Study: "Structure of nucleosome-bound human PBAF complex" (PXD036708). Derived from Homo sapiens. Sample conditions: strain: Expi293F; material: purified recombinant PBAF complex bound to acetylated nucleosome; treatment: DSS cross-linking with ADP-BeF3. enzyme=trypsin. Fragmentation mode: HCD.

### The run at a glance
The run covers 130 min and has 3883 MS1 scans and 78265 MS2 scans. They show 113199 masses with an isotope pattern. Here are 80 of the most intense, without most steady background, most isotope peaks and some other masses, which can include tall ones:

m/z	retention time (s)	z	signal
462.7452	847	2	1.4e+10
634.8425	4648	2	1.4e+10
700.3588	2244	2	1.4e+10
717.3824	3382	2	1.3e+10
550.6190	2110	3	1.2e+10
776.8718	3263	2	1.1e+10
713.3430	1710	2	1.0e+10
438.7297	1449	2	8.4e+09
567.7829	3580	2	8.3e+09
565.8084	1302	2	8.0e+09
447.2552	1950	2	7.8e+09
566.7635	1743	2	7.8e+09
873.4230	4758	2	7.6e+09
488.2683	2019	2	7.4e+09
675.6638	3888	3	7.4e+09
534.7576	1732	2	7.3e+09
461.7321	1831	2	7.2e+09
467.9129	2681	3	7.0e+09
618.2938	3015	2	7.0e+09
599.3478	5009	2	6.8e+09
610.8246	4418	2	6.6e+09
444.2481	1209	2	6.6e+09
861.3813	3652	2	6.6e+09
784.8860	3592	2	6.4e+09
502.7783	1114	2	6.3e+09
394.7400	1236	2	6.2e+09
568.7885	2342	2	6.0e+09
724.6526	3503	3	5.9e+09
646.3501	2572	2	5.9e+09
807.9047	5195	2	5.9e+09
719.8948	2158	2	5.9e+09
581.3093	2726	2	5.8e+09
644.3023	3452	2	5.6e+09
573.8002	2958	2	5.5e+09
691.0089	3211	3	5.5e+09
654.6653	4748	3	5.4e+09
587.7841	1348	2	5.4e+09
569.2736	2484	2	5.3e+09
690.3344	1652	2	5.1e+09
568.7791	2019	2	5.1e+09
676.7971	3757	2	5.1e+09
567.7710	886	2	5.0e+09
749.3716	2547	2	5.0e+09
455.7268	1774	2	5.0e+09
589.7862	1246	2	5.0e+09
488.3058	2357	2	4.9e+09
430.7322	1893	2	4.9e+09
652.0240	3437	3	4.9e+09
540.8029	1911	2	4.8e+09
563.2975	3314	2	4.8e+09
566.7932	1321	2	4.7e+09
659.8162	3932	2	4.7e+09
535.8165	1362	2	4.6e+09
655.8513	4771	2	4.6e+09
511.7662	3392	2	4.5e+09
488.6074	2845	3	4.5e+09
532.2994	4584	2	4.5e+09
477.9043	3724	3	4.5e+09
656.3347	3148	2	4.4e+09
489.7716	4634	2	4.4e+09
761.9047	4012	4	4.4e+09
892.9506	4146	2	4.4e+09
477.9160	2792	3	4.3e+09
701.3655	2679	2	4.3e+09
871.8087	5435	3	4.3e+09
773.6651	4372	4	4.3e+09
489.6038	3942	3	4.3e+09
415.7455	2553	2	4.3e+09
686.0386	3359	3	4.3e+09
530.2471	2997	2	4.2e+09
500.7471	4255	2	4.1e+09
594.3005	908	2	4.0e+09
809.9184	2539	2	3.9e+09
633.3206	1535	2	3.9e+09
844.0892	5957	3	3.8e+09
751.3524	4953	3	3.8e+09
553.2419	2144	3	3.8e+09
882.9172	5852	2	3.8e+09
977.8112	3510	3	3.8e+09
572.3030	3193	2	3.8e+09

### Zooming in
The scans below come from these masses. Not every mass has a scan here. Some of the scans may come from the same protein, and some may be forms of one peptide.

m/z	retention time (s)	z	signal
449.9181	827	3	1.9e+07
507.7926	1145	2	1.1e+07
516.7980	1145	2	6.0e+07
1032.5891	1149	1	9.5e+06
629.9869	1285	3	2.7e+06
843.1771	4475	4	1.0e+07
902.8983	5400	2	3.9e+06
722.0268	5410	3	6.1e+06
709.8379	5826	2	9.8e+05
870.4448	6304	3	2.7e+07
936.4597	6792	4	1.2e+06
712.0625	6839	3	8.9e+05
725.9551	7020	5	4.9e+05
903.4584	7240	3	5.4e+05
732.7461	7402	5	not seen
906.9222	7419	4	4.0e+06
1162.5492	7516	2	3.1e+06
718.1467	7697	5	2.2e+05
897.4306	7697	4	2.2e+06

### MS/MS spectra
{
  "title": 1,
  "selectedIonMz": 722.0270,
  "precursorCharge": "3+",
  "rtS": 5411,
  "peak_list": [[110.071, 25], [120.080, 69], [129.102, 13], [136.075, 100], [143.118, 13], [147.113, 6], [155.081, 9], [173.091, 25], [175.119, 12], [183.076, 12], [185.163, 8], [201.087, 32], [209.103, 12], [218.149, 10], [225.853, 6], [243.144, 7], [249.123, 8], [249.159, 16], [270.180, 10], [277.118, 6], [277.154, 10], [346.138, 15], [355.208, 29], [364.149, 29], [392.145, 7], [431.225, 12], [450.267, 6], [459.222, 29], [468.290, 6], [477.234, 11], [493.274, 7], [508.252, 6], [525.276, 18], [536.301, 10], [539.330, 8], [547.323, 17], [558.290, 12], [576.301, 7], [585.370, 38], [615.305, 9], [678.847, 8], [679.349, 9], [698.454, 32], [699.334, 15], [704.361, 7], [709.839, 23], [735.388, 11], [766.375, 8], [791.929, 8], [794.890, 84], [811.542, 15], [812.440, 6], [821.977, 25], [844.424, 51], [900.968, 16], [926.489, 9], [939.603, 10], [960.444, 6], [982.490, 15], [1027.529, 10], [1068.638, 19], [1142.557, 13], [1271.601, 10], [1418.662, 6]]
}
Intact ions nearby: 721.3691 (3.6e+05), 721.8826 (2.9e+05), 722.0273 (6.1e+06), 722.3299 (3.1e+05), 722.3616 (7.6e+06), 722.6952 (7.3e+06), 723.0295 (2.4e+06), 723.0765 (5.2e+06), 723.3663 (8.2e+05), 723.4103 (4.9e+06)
Peaks accounted for:
136.08 imm(Y)
794.89 y14++
120.08 imm(F)
844.42 y15++
201.09 b2
355.21 y3
459.22 b4-H2O
364.15 b3
110.07 imm(H)
173.09 a2
709.84 y12++
249.16 internal YL-CO
900.97 y16++
346.14 b3-H2O
982.49 y17++
1142.56 y10
129.10 y1-H2O
209.10 internal HA
183.08 b2-H2O
558.29 b5-H2O
477.23 b4
1271.60 y11
277.15 internal YL
218.15 y2
270.18 internal LVG
1027.53 y9
926.49 y8
615.31 b6-H2O
766.38 y13++
539.33 y5
249.12 internal FE-CO
576.30 b5
392.15 internal FED
147.11 y1
468.29 y4
812.44 y7
1418.66 y12
277.12 internal FE
Best candidate: EAYLVGLFEDTNLC(cam)AIHAK [confident]
Source protein: Histone H3.1 (H3C1, P68431) (or a close relative)

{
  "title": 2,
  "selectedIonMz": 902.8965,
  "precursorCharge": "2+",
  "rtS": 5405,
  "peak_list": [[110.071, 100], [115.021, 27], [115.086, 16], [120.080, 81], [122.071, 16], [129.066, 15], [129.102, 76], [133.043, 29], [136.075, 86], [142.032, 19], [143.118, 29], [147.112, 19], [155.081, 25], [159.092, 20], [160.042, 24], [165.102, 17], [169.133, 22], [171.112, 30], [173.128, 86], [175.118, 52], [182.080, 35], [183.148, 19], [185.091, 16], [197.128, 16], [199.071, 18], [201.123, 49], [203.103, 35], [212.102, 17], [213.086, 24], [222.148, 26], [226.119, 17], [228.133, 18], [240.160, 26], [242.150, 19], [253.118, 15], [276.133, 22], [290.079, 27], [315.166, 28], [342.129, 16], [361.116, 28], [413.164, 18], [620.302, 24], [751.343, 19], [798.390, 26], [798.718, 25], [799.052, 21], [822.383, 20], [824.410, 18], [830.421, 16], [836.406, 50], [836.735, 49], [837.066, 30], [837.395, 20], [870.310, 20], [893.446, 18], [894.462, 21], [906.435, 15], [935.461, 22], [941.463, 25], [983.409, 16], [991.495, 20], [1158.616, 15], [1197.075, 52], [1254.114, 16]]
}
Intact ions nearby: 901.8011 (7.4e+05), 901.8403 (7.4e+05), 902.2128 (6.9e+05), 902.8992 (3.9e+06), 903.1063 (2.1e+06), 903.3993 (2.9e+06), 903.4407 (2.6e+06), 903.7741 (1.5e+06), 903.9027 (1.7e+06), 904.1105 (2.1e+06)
Peaks accounted for:
136.08 imm(Y)
120.08 imm(F)
182.08 y1
133.04 imm(C(cam))
620.30 b6
276.13 b2
935.46 b9
822.38 b8
751.34 b7
983.41 y8
253.12 y2
Best candidate: FQSSAVMALQEAC(cam)EAY [leaning]
Source protein: Histone H3.1 (H3C1, P68431), if the peptide is right

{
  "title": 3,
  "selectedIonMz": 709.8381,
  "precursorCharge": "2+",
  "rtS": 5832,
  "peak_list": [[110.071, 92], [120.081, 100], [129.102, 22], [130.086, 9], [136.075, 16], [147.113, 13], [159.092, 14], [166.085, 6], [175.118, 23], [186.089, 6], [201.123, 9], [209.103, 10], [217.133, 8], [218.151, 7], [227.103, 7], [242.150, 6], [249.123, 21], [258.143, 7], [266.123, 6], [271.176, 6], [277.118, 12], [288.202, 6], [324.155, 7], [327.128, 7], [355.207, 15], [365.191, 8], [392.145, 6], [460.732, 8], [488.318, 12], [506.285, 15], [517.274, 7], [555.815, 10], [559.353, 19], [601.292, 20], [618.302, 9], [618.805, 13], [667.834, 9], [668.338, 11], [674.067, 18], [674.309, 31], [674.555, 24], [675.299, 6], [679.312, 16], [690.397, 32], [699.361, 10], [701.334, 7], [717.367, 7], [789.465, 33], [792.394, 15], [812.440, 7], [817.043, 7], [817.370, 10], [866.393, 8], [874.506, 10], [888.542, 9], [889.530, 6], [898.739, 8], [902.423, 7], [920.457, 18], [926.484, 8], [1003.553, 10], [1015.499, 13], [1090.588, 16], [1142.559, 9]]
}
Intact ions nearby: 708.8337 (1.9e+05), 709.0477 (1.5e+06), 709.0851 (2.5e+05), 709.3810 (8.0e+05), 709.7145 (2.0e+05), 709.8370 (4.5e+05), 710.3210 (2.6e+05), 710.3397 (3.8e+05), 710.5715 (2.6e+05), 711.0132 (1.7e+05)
Against scan 1, the neutral mass is about 745.40 Da lighter. The peaks in common include that scan's y1, y2, y3, y7, y8 and y10.
Peaks accounted for:
120.08 imm(F)
110.07 imm(H)
129.10 y1-H2O
249.12 a2
355.21 y3
147.11 y1
277.12 b2
699.36 y6
130.09 y1-NH3
201.12 y2-NH3
1142.56 y10
926.48 y8
701.33 precursor-NH3++
218.15 y2
812.44 y7
392.15 b3
Best candidate: FEDTNLC(cam)AIHAK [fairly confident]
Source protein: Histone H3.1 (H3C1, P68431) (or a close relative)

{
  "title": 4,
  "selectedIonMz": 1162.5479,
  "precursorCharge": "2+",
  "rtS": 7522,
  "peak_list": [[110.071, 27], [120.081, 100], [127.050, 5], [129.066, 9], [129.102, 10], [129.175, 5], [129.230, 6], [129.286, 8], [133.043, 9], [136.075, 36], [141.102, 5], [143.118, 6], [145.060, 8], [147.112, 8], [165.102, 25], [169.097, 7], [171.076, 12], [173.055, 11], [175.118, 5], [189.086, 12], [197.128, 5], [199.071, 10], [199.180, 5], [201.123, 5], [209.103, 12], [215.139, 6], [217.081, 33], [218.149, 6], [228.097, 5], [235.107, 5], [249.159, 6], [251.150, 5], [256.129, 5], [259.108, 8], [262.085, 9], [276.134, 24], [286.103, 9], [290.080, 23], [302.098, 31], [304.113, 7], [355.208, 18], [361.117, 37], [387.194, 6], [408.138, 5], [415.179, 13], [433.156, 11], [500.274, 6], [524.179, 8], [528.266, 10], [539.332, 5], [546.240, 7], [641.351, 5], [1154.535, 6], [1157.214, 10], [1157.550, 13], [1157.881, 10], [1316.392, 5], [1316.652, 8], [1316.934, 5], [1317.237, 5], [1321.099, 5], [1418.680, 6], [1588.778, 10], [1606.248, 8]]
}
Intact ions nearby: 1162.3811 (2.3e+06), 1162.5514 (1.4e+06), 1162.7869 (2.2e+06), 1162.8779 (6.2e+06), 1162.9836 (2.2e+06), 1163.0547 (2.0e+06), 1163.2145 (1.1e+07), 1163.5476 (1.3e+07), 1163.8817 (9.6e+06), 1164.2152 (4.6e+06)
Against scan 1, this peptide measures about 160.02 Da heavier. Shared peaks include scan 1's y1, y2, y3, y5 and y12. Shifted by that mass: scan 1's b2 to 361.12 (b3 here), b3 to 524.18 (b4 here).
Peaks accounted for:
120.08 imm(F)
361.12 b3
136.08 imm(Y)
217.08 internal DT
110.07 imm(H)
290.08 b2
355.21 y3
189.09 internal DT-CO
209.10 internal HA
1588.78 y14
199.07 internal DT-H2O
129.10 y1-H2O
133.04 a1
262.09 a2
524.18 b4
147.11 y1
1418.68 y12
218.15 y2
201.12 y2-NH3
235.11 internal AY
251.15 internal IH
539.33 y5
Best candidate: C(cam)EAYLVGLFEDTNLC(cam)AIHAK [fairly confident]
Source protein: Histone H3.1 (H3C1, P68431)

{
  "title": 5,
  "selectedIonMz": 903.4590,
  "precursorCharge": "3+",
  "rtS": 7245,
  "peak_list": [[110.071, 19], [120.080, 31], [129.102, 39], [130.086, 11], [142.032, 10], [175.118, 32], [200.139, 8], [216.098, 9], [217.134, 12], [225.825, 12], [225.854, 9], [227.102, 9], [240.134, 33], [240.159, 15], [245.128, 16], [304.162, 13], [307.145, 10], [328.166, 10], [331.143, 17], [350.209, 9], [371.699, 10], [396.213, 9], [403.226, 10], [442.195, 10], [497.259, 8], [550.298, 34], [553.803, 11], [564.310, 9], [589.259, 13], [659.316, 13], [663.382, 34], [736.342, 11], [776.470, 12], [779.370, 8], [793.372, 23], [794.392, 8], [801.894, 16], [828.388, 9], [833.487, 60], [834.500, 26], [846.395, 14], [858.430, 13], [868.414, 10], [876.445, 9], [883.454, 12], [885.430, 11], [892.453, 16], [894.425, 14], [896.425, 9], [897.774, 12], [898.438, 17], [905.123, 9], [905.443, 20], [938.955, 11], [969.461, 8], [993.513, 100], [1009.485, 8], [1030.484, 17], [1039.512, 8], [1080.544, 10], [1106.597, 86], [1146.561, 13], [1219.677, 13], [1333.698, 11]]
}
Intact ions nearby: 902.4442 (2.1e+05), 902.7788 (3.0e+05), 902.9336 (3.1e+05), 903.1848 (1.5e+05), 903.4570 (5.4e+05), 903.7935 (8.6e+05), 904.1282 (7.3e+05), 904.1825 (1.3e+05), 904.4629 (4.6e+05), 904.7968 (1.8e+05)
Peaks accounted for:
993.51 y8
1106.60 y9
833.49 y7
550.30 y4
663.38 y5
240.13 b2-H2O
175.12 y1
120.08 imm(F)
793.37 b14-NH3++
1030.48 b9
331.14 internal LC(cam)G
245.13 internal FP
801.89 b14++
846.40 b7
1219.68 y10
304.16 y2
589.26 internal PETNF
858.43 b15++
883.45 y15++
897.77 precursor-NH3+++
217.13 internal FP-CO
776.47 y6
553.80 y9++
736.34 b13-H2O++
442.20 internal PETN
403.23 y3
227.10 internal PE
216.10 internal TN
828.39 b7-H2O
497.26 y8++
Best candidate: EKPETNFPSPFTNILC(cam)GIIFVER [confident]
Source protein: Endoribonuclease Dicer (DICER1, Q9UPY3)

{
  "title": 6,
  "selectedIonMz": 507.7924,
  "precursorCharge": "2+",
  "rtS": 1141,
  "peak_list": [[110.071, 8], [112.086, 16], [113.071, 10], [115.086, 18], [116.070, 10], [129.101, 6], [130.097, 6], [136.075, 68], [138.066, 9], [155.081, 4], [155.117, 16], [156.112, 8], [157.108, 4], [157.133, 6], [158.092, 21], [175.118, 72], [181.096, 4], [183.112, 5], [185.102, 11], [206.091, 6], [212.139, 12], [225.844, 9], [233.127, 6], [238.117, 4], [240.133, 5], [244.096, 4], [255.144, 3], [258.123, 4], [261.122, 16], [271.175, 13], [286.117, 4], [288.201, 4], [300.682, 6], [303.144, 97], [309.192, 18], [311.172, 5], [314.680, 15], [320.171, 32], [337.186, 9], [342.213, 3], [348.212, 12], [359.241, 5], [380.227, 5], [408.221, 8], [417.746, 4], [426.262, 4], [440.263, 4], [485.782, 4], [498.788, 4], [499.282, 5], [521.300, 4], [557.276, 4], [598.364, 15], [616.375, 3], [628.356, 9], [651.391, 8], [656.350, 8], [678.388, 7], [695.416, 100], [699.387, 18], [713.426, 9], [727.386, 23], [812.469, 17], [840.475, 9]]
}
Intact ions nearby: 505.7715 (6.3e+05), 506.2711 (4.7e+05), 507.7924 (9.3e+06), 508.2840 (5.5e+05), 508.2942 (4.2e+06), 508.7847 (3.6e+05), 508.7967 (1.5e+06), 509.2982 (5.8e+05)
Peaks accounted for: nothing assigned
Best candidate: unidentified

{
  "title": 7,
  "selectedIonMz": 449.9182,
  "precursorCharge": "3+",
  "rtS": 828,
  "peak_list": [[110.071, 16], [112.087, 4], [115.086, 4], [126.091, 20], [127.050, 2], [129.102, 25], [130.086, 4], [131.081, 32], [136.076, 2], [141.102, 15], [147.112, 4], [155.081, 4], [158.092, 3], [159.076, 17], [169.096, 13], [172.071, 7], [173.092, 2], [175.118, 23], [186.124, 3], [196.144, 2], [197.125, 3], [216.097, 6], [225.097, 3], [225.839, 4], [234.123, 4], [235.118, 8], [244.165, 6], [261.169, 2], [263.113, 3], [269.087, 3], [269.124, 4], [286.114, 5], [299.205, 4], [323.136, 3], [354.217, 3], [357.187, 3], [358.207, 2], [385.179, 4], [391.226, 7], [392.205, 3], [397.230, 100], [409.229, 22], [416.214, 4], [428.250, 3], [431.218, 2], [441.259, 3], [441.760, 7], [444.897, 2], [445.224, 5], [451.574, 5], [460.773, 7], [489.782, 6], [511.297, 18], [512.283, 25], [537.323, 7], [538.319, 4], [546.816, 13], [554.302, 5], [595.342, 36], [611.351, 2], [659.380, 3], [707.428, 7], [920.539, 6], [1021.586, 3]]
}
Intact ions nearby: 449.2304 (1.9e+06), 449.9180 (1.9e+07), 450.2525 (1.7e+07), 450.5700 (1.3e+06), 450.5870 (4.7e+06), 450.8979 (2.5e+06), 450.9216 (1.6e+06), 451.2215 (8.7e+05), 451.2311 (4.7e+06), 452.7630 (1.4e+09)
Peaks accounted for:
397.23 y11+++
595.34 y11++
131.08 a2
175.12 y1
409.23 y3
126.09 imm(K(ac)-NH3)
511.30 y9++
159.08 b2
110.07 imm(H)
546.82 y10++
537.32 y4
460.77 y8++
707.43 y5
216.10 internal TGG
920.54 y8
112.09 imm(R-NH3)
1021.59 y9
158.09 y1-NH3
392.21 y3-NH3
354.22 y5++
Best candidate: SAPATGGVK(ac)KPHR [fairly confident]
Source protein: Histone H3.1 (H3C1, P68431) (or a close relative)

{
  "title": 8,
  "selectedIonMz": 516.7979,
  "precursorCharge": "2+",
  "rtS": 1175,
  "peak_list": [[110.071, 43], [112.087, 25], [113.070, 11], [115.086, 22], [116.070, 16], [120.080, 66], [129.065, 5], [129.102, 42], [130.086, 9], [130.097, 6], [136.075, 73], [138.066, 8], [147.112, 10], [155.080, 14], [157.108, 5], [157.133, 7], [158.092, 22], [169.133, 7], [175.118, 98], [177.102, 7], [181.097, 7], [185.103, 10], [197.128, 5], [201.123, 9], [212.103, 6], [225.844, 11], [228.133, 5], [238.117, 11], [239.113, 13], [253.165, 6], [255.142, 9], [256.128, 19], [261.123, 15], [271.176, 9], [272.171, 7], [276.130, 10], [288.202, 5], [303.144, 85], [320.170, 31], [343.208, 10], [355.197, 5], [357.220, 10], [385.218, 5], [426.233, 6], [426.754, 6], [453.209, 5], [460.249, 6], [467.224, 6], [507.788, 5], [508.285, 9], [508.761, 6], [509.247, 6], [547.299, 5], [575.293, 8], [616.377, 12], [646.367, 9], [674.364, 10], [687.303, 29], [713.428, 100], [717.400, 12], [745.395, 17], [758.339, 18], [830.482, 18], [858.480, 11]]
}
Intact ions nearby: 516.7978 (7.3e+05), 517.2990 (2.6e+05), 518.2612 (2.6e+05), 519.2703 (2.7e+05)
Peaks accounted for:
713.43 y7
175.12 y1
303.14 b2-NH3
136.08 imm(Y)
320.17 b2
112.09 imm(R-NH3)
158.09 y1-NH3
256.13 internal PGT
830.48 a8
745.40 b7
155.08 internal PG
717.40 a7
616.38 y6
858.48 b8
238.12 internal PGT-H2O
674.36 b6
357.22 y7++
646.37 a6
508.29 precursor-NH3++
201.12 internal TV
271.18 y2-NH3
575.29 b5
426.75 y8-NH3++
426.23 internal PGTVA
355.20 internal PGTV
157.11 y1-H2O
288.20 y2
547.30 a5
Best candidate: YRPGTVALR [confident]
Source protein: Histone H3.1 (H3C1, P68431) (or a close relative)

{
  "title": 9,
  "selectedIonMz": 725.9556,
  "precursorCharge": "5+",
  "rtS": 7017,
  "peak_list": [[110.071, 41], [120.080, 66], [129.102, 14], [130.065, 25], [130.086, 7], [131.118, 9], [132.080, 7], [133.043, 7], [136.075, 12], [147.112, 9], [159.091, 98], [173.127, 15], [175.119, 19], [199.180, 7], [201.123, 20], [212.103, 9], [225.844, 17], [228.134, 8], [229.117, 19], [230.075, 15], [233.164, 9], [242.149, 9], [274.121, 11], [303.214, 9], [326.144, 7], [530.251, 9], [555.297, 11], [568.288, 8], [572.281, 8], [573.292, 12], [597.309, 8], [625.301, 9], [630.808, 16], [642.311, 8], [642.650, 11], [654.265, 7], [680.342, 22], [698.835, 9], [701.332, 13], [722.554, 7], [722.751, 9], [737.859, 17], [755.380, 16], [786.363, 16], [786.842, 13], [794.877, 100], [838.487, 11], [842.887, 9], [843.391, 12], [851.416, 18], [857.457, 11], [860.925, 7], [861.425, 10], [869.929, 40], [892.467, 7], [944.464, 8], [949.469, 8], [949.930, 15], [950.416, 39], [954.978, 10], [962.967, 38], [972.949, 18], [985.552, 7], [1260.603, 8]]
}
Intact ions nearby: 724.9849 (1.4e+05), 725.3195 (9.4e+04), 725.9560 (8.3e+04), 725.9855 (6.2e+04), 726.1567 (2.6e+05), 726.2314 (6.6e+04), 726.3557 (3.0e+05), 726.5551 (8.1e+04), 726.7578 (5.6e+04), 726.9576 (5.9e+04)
Peaks accounted for:
794.88 y13++
159.09 imm(W)
120.08 imm(F)
110.07 imm(H)
869.93 b15++
962.97 b16++
680.34 y11++
201.12 internal VT
229.12 internal VE
851.42 y14++
737.86 y12++
755.38 b13++
630.81 y10++
786.36 y13-NH3++
230.08 internal ND
173.13 internal VT-CO
129.10 y1-H2O
701.33 b6
573.29 y9++
838.49 y7
555.30 y4
861.43 b15-NH3++
530.25 y13+++
625.30 b11++
698.84 b12++
303.21 y2
212.10 internal PN
147.11 y1
722.75 precursor-NH3^5 M+1
572.28 b5
944.46 y15++
228.13 internal LN
1260.60 y10
326.14 internal PNN
985.55 y8
722.55 precursor-NH3^5
133.04 imm(C(cam))
860.93 b15-H2O++
130.09 y1-NH3
Best candidate: FPNNVEPVTNHFITQWLNDVDC(cam)FLGLHDRK [confident]
Source protein: Importin-7 (IPO7, O95373)

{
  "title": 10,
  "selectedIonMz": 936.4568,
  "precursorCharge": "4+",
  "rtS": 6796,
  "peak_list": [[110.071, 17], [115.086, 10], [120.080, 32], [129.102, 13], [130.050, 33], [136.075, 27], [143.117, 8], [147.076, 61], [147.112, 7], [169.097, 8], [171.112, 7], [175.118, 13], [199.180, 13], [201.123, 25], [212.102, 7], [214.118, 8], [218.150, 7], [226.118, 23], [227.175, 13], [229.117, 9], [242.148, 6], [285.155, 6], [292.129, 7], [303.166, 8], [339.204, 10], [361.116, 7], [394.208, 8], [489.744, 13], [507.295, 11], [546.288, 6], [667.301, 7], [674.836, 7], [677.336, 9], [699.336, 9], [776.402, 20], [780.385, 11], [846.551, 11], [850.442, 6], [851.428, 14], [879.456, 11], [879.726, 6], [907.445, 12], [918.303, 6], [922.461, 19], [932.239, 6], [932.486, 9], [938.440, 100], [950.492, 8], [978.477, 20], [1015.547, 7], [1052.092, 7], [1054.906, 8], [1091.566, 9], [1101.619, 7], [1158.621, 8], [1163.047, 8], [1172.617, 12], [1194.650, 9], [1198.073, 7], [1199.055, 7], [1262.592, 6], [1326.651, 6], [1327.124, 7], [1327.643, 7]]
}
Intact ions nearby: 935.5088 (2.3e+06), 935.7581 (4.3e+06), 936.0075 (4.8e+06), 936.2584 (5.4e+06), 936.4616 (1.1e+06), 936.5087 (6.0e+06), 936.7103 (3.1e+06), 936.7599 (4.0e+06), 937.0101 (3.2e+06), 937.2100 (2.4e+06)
Peaks accounted for:
120.08 imm(F)
136.08 imm(Y)
201.12 y2-NH3
776.40 b7
978.48 b9
110.07 imm(H)
489.74 b9++
129.10 y1-H2O
907.45 b8
1091.57 b10
677.34 b6
950.49 a9
674.84 b12++
361.12 internal EAC(cam)
147.11 y1
218.15 y2
1198.07 y21++
546.29 b10++
1262.59 y22++
Best candidate: RFQSSAVMALQEAC(cam)EAYLVGLFEDTNLC(cam)AIHAK [fairly confident]
Source protein: Histone H3.1 (H3C1, P68431)

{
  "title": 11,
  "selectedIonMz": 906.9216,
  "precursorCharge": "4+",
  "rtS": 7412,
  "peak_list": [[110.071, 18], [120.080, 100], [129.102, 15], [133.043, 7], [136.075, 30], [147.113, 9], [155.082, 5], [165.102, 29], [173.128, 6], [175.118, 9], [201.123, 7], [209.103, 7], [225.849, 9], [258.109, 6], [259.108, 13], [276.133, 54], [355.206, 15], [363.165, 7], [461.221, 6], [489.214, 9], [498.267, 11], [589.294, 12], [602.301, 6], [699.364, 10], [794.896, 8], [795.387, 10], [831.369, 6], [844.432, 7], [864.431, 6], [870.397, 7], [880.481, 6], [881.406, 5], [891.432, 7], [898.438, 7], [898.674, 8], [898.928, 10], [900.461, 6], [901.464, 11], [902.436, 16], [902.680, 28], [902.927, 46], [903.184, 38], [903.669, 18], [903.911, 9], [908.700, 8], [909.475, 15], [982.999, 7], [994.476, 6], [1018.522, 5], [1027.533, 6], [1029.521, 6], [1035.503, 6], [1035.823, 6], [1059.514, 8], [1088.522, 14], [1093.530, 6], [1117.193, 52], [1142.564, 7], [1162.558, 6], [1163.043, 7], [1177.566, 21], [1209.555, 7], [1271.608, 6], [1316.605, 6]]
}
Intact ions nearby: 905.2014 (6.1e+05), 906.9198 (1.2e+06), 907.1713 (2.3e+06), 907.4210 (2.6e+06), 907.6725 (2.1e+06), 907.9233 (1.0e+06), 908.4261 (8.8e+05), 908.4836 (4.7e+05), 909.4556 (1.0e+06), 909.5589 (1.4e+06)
Peaks accounted for:
120.08 imm(F)
276.13 b2
1117.19 y30+++
902.93 precursor-NH3++++ M+1
903.18 precursor-NH3++++ M+2
136.08 imm(Y)
902.68 precursor-NH3++++
110.07 imm(H)
902.44 precursor-H2O++++
909.48 y8-NH3
355.21 y3
129.10 y1-H2O
259.11 b2-NH3
699.36 y6
147.11 y1
489.21 internal TNLC(cam)
794.90 y14++
844.43 y15++
209.10 internal HA
133.04 imm(C(cam))
201.12 y2-NH3
1142.56 y10
363.17 b3
1035.50 y27+++
602.30 b6-H2O
1271.61 y11
1162.56 y20++
1027.53 y9
Best candidate: FQSSAVM(ox)ALQEAC(cam)EAYLVGLFEDTNLC(cam)AIHAK with a sodium ion in place of a proton (+21.982 Da); the site is not settled [tentative]
Source protein: Histone H3.1 (H3C1, P68431), if the peptide is right

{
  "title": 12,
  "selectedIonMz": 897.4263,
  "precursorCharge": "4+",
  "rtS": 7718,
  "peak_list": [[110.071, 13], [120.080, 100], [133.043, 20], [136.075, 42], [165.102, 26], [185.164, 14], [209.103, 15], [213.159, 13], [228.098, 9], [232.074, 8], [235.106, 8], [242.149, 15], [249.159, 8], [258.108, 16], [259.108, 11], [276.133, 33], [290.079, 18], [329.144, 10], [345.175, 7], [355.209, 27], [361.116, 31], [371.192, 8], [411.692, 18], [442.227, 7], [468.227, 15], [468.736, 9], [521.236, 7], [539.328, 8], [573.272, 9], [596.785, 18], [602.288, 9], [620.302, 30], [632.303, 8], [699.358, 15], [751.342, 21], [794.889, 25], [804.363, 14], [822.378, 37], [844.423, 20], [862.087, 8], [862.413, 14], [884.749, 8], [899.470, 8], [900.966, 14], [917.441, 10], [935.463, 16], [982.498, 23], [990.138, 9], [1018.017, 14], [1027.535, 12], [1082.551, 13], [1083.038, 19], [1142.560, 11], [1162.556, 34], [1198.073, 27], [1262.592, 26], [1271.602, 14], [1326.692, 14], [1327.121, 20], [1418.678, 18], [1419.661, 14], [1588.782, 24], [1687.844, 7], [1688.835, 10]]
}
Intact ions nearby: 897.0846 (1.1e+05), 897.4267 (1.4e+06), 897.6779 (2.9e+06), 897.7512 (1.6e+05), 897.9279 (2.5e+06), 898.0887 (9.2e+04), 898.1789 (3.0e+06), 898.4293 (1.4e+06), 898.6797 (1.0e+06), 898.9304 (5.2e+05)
Against scan 10, this peptide measures about 156.12 Da lighter. The peaks in common include that scan's y21++ and y22++. Moved by the same mass: that scan's b10 to 935.46 (b9 here).
Peaks accounted for:
120.08 imm(F)
136.08 imm(Y)
822.38 b8
1162.56 y20++
276.13 b2
361.12 internal EAC(cam)
620.30 b6
355.21 y3
1198.07 y21++
1262.59 y22++
794.89 y14++
1588.78 y14
982.50 y17++
751.34 b7
133.04 imm(C(cam))
844.42 y15++
290.08 internal C(cam)E
1418.68 y12
935.46 b9
258.11 internal QE
242.15 internal LQ
209.10 internal HA
699.36 y6
804.36 b8-H2O
900.97 y16++
1018.02 y18++
185.16 internal LV-CO
1271.60 y11
213.16 internal LV
110.07 imm(H)
1027.54 y9
1142.56 y10
259.11 b2-NH3
329.14 internal QEA
1688.84 y15 M+1
602.29 b6-H2O
371.19 internal LQE
232.07 internal AC(cam)
539.33 y5
235.11 internal AY
884.75 y23+++
1687.84 y15
442.23 internal ALQE
521.24 b5
345.18 internal SSAV
Best candidate: FQSSAVMALQEAC(cam)EAYLVGLFEDTNLC(cam)AIHAK [confident]
Source protein: Histone H3.1 (H3C1, P68431)

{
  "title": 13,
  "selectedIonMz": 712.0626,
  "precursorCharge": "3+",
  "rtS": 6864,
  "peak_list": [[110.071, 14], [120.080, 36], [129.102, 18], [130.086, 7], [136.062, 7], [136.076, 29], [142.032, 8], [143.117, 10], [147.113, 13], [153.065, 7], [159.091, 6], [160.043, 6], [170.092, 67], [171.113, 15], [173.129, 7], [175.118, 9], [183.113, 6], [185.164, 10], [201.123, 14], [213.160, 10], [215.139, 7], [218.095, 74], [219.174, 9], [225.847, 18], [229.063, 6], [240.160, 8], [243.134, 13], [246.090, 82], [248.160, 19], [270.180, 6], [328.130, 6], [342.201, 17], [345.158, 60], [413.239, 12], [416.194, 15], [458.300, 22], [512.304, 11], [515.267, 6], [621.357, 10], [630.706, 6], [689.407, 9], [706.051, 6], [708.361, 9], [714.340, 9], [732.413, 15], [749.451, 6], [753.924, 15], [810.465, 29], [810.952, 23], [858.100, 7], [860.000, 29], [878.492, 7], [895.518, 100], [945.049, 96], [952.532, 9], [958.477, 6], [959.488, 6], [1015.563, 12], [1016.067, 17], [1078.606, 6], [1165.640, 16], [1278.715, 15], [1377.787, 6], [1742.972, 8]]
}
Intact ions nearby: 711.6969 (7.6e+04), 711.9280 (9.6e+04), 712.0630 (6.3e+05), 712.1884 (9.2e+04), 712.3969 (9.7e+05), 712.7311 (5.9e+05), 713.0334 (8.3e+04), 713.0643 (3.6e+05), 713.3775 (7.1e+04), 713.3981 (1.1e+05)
Peaks accounted for:
895.52 y16++
945.05 y17++
246.09 b2
218.10 a2
345.16 b3
860.00 y15++
136.08 imm(Y)
810.47 y14++
458.30 y4
248.16 y2
129.10 y1-H2O
342.20 internal VLE
1165.64 y10
416.19 b4
753.92 y13++
171.11 internal VA
1278.72 y11
201.12 internal IS
243.13 internal LE
147.11 y1
413.24 internal AVLE
621.36 y5
143.12 internal VA-CO
213.16 internal VL
185.16 internal VL-CO
689.41 y12++
215.14 internal IT
130.09 y1-NH3
173.13 internal IS-CO
878.49 y7
515.27 b5
328.13 b3-NH3
229.06 b2-NH3
270.18 internal VAV
1377.79 y12
706.05 precursor-H2O+++
1078.61 y9
183.11 internal IS-H2O
749.45 y6
Best candidate: NMVAVLEVISSLEKYPITK [confident]
Source protein: Mediator of RNA polymerase II transcription subunit 26 (MED26, O95402)

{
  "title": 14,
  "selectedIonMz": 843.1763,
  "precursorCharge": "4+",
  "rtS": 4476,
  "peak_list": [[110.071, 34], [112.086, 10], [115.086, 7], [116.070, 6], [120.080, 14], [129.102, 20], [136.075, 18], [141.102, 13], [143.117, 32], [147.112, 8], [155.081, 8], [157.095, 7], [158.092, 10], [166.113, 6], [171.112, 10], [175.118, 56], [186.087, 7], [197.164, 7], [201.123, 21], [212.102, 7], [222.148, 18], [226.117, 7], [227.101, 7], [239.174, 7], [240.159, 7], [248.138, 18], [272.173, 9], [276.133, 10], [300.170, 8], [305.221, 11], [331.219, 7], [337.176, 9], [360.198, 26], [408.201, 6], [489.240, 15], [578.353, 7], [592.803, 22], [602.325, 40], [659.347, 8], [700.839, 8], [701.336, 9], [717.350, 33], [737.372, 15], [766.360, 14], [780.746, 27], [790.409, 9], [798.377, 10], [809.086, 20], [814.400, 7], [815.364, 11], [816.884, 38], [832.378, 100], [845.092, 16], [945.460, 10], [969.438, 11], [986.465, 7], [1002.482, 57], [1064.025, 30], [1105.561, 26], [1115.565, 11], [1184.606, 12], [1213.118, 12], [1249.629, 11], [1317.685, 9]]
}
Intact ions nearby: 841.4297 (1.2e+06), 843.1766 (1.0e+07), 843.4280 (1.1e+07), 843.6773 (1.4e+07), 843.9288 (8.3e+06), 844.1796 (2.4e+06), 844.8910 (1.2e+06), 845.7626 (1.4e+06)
Peaks accounted for: nothing assigned
Best candidate: no confident match

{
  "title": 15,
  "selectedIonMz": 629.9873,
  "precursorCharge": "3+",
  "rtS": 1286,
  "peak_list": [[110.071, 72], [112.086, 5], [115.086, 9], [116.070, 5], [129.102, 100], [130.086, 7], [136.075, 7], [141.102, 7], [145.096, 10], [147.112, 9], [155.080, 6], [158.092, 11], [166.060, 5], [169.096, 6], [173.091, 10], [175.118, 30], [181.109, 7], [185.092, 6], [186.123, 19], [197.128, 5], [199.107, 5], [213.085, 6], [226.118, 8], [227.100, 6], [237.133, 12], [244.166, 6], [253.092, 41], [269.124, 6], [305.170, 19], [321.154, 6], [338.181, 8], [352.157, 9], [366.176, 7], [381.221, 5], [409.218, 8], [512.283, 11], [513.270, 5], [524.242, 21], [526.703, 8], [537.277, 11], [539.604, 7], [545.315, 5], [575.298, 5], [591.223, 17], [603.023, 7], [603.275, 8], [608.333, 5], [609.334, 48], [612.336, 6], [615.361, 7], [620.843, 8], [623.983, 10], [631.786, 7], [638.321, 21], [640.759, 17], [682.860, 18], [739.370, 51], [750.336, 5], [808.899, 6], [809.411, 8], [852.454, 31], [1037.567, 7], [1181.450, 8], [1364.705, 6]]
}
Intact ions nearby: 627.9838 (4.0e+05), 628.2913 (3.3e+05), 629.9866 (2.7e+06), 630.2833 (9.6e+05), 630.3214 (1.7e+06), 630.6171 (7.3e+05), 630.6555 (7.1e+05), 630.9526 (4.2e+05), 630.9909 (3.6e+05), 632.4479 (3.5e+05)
Peaks accounted for:
110.07 imm(H)
739.37 y6
253.09 internal HD
852.45 y7
175.12 y1
524.24 b5
638.32 y5
186.12 internal GK
682.86 y12++
237.13 internal VH
537.28 y4
158.09 y1-NH3
173.09 b2
623.98 precursor-H2O+++
145.10 a2
338.18 y2
409.22 b4
539.60 y14+++
136.08 imm(Y)
1037.57 y9
808.90 y14++
213.09 internal DP
155.08 b2-H2O
185.09 internal DP-CO
321.15 y2-NH3
244.17 a3
1364.71 y12
227.10 internal PE
575.30 b11++
750.34 b7
199.11 internal PE-CO
112.09 imm(R-NH3)
381.22 a4
Best candidate: ATVHDPETGKLTTAQYR [confident]
Source protein: Isoform 2 of Prolyl 4-hydroxylase subunit alpha-1 (P4HA1, P13674-2) (or a close relative)

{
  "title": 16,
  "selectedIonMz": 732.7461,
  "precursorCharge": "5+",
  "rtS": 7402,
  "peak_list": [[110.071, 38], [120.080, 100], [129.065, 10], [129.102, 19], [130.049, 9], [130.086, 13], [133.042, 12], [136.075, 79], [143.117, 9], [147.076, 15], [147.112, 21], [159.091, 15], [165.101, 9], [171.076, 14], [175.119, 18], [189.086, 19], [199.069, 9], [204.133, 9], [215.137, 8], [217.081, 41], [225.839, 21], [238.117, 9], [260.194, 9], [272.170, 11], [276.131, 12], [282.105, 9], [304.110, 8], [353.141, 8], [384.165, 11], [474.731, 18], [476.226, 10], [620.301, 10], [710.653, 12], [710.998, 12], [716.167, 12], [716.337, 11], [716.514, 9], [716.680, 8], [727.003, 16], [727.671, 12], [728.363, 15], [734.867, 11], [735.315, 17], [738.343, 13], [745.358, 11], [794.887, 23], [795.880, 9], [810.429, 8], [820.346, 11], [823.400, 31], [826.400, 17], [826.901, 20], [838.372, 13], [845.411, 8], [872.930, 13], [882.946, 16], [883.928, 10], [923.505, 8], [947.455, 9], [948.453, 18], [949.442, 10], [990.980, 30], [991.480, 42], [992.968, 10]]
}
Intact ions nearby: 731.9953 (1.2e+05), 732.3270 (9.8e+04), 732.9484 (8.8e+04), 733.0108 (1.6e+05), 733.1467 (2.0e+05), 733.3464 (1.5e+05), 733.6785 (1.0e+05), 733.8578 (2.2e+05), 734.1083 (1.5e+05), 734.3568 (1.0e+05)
Peaks accounted for:
120.08 imm(F)
136.08 imm(Y)
110.07 imm(H)
823.40 y14++
794.89 y13++
147.11 y1
129.10 y1-H2O
838.37 b8
872.93 y15++
738.34 y12++
130.09 y1-NH3
133.04 imm(C(cam))
276.13 b2
820.35 b8-H2O
620.30 b6
Best candidate: FQSSAVM(ox)ALQEAC(cam)EAYLVGLFEDTNLC(cam)AIH(cam)AK [doubtful]; FQSSAVM(ox)ALQEAC(cam)EAYLVGLFE(cam)DTNLC(cam)AIHAK [doubtful]
Localization is not certain.
Source protein: Histone H3.1 (H3C1, P68431), if the peptide is right

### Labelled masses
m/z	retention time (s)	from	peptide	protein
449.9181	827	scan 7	SAPATGGVK(ac)KPHR	H3C1 (or a close relative)
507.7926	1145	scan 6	unknown	-
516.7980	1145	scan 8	YRPGTVALR	H3C1 (or a close relative)
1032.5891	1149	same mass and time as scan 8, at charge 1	YRPGTVALR	H3C1 (or a close relative)
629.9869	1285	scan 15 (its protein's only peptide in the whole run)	ATVHDPETGKLTTAQYR	P4HA1 (or a close relative) (rests on one peptide)
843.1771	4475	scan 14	unknown	-
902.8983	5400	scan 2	FQSSAVMALQEAC(cam)EAY (uncertain)	H3C1, if the peptide is right
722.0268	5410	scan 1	EAYLVGLFEDTNLC(cam)AIHAK	H3C1 (or a close relative)
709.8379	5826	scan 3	FEDTNLC(cam)AIHAK	H3C1 (or a close relative)
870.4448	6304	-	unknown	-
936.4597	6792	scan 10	RFQSSAVMALQEAC(cam)EAYLVGLFEDTNLC(cam)AIHAK	H3C1
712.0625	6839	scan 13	NMVAVLEVISSLEKYPITK	MED26
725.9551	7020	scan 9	FPNNVEPVTNHFITQWLNDVDC(cam)FLGLHDRK	IPO7
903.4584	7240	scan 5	EKPETNFPSPFTNILC(cam)GIIFVER	DICER1
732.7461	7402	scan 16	FQSSAVM(ox)ALQEAC(cam)EAYLVGLFEDTNLC(cam)AIH(cam)AK (only a guess)	H3C1, if the peptide is right
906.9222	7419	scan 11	FQSSAVM(ox)ALQEAC(cam)EAYLVGLFEDTNLC(cam)AIHAK plus a sodium ion in place of a proton (+21.982 Da), site not determined (only a guess)	H3C1, if the peptide is right
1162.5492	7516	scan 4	C(cam)EAYLVGLFEDTNLC(cam)AIHAK	H3C1
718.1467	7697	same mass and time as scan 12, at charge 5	FQSSAVMALQEAC(cam)EAYLVGLFEDTNLC(cam)AIHAK	H3C1
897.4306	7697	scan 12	FQSSAVMALQEAC(cam)EAYLVGLFEDTNLC(cam)AIHAK	H3C1

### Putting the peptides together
- Scans 1, 3, 4, 7, 8, 10 and 12: 7 peptides of Histone H3.1 (H3C1, P68431). These scans cover residues 29-50 and 84-116 of its 136 residues. 4 of the peptides could also come from a close relative. Scans 2, 11 and 16 may belong here too.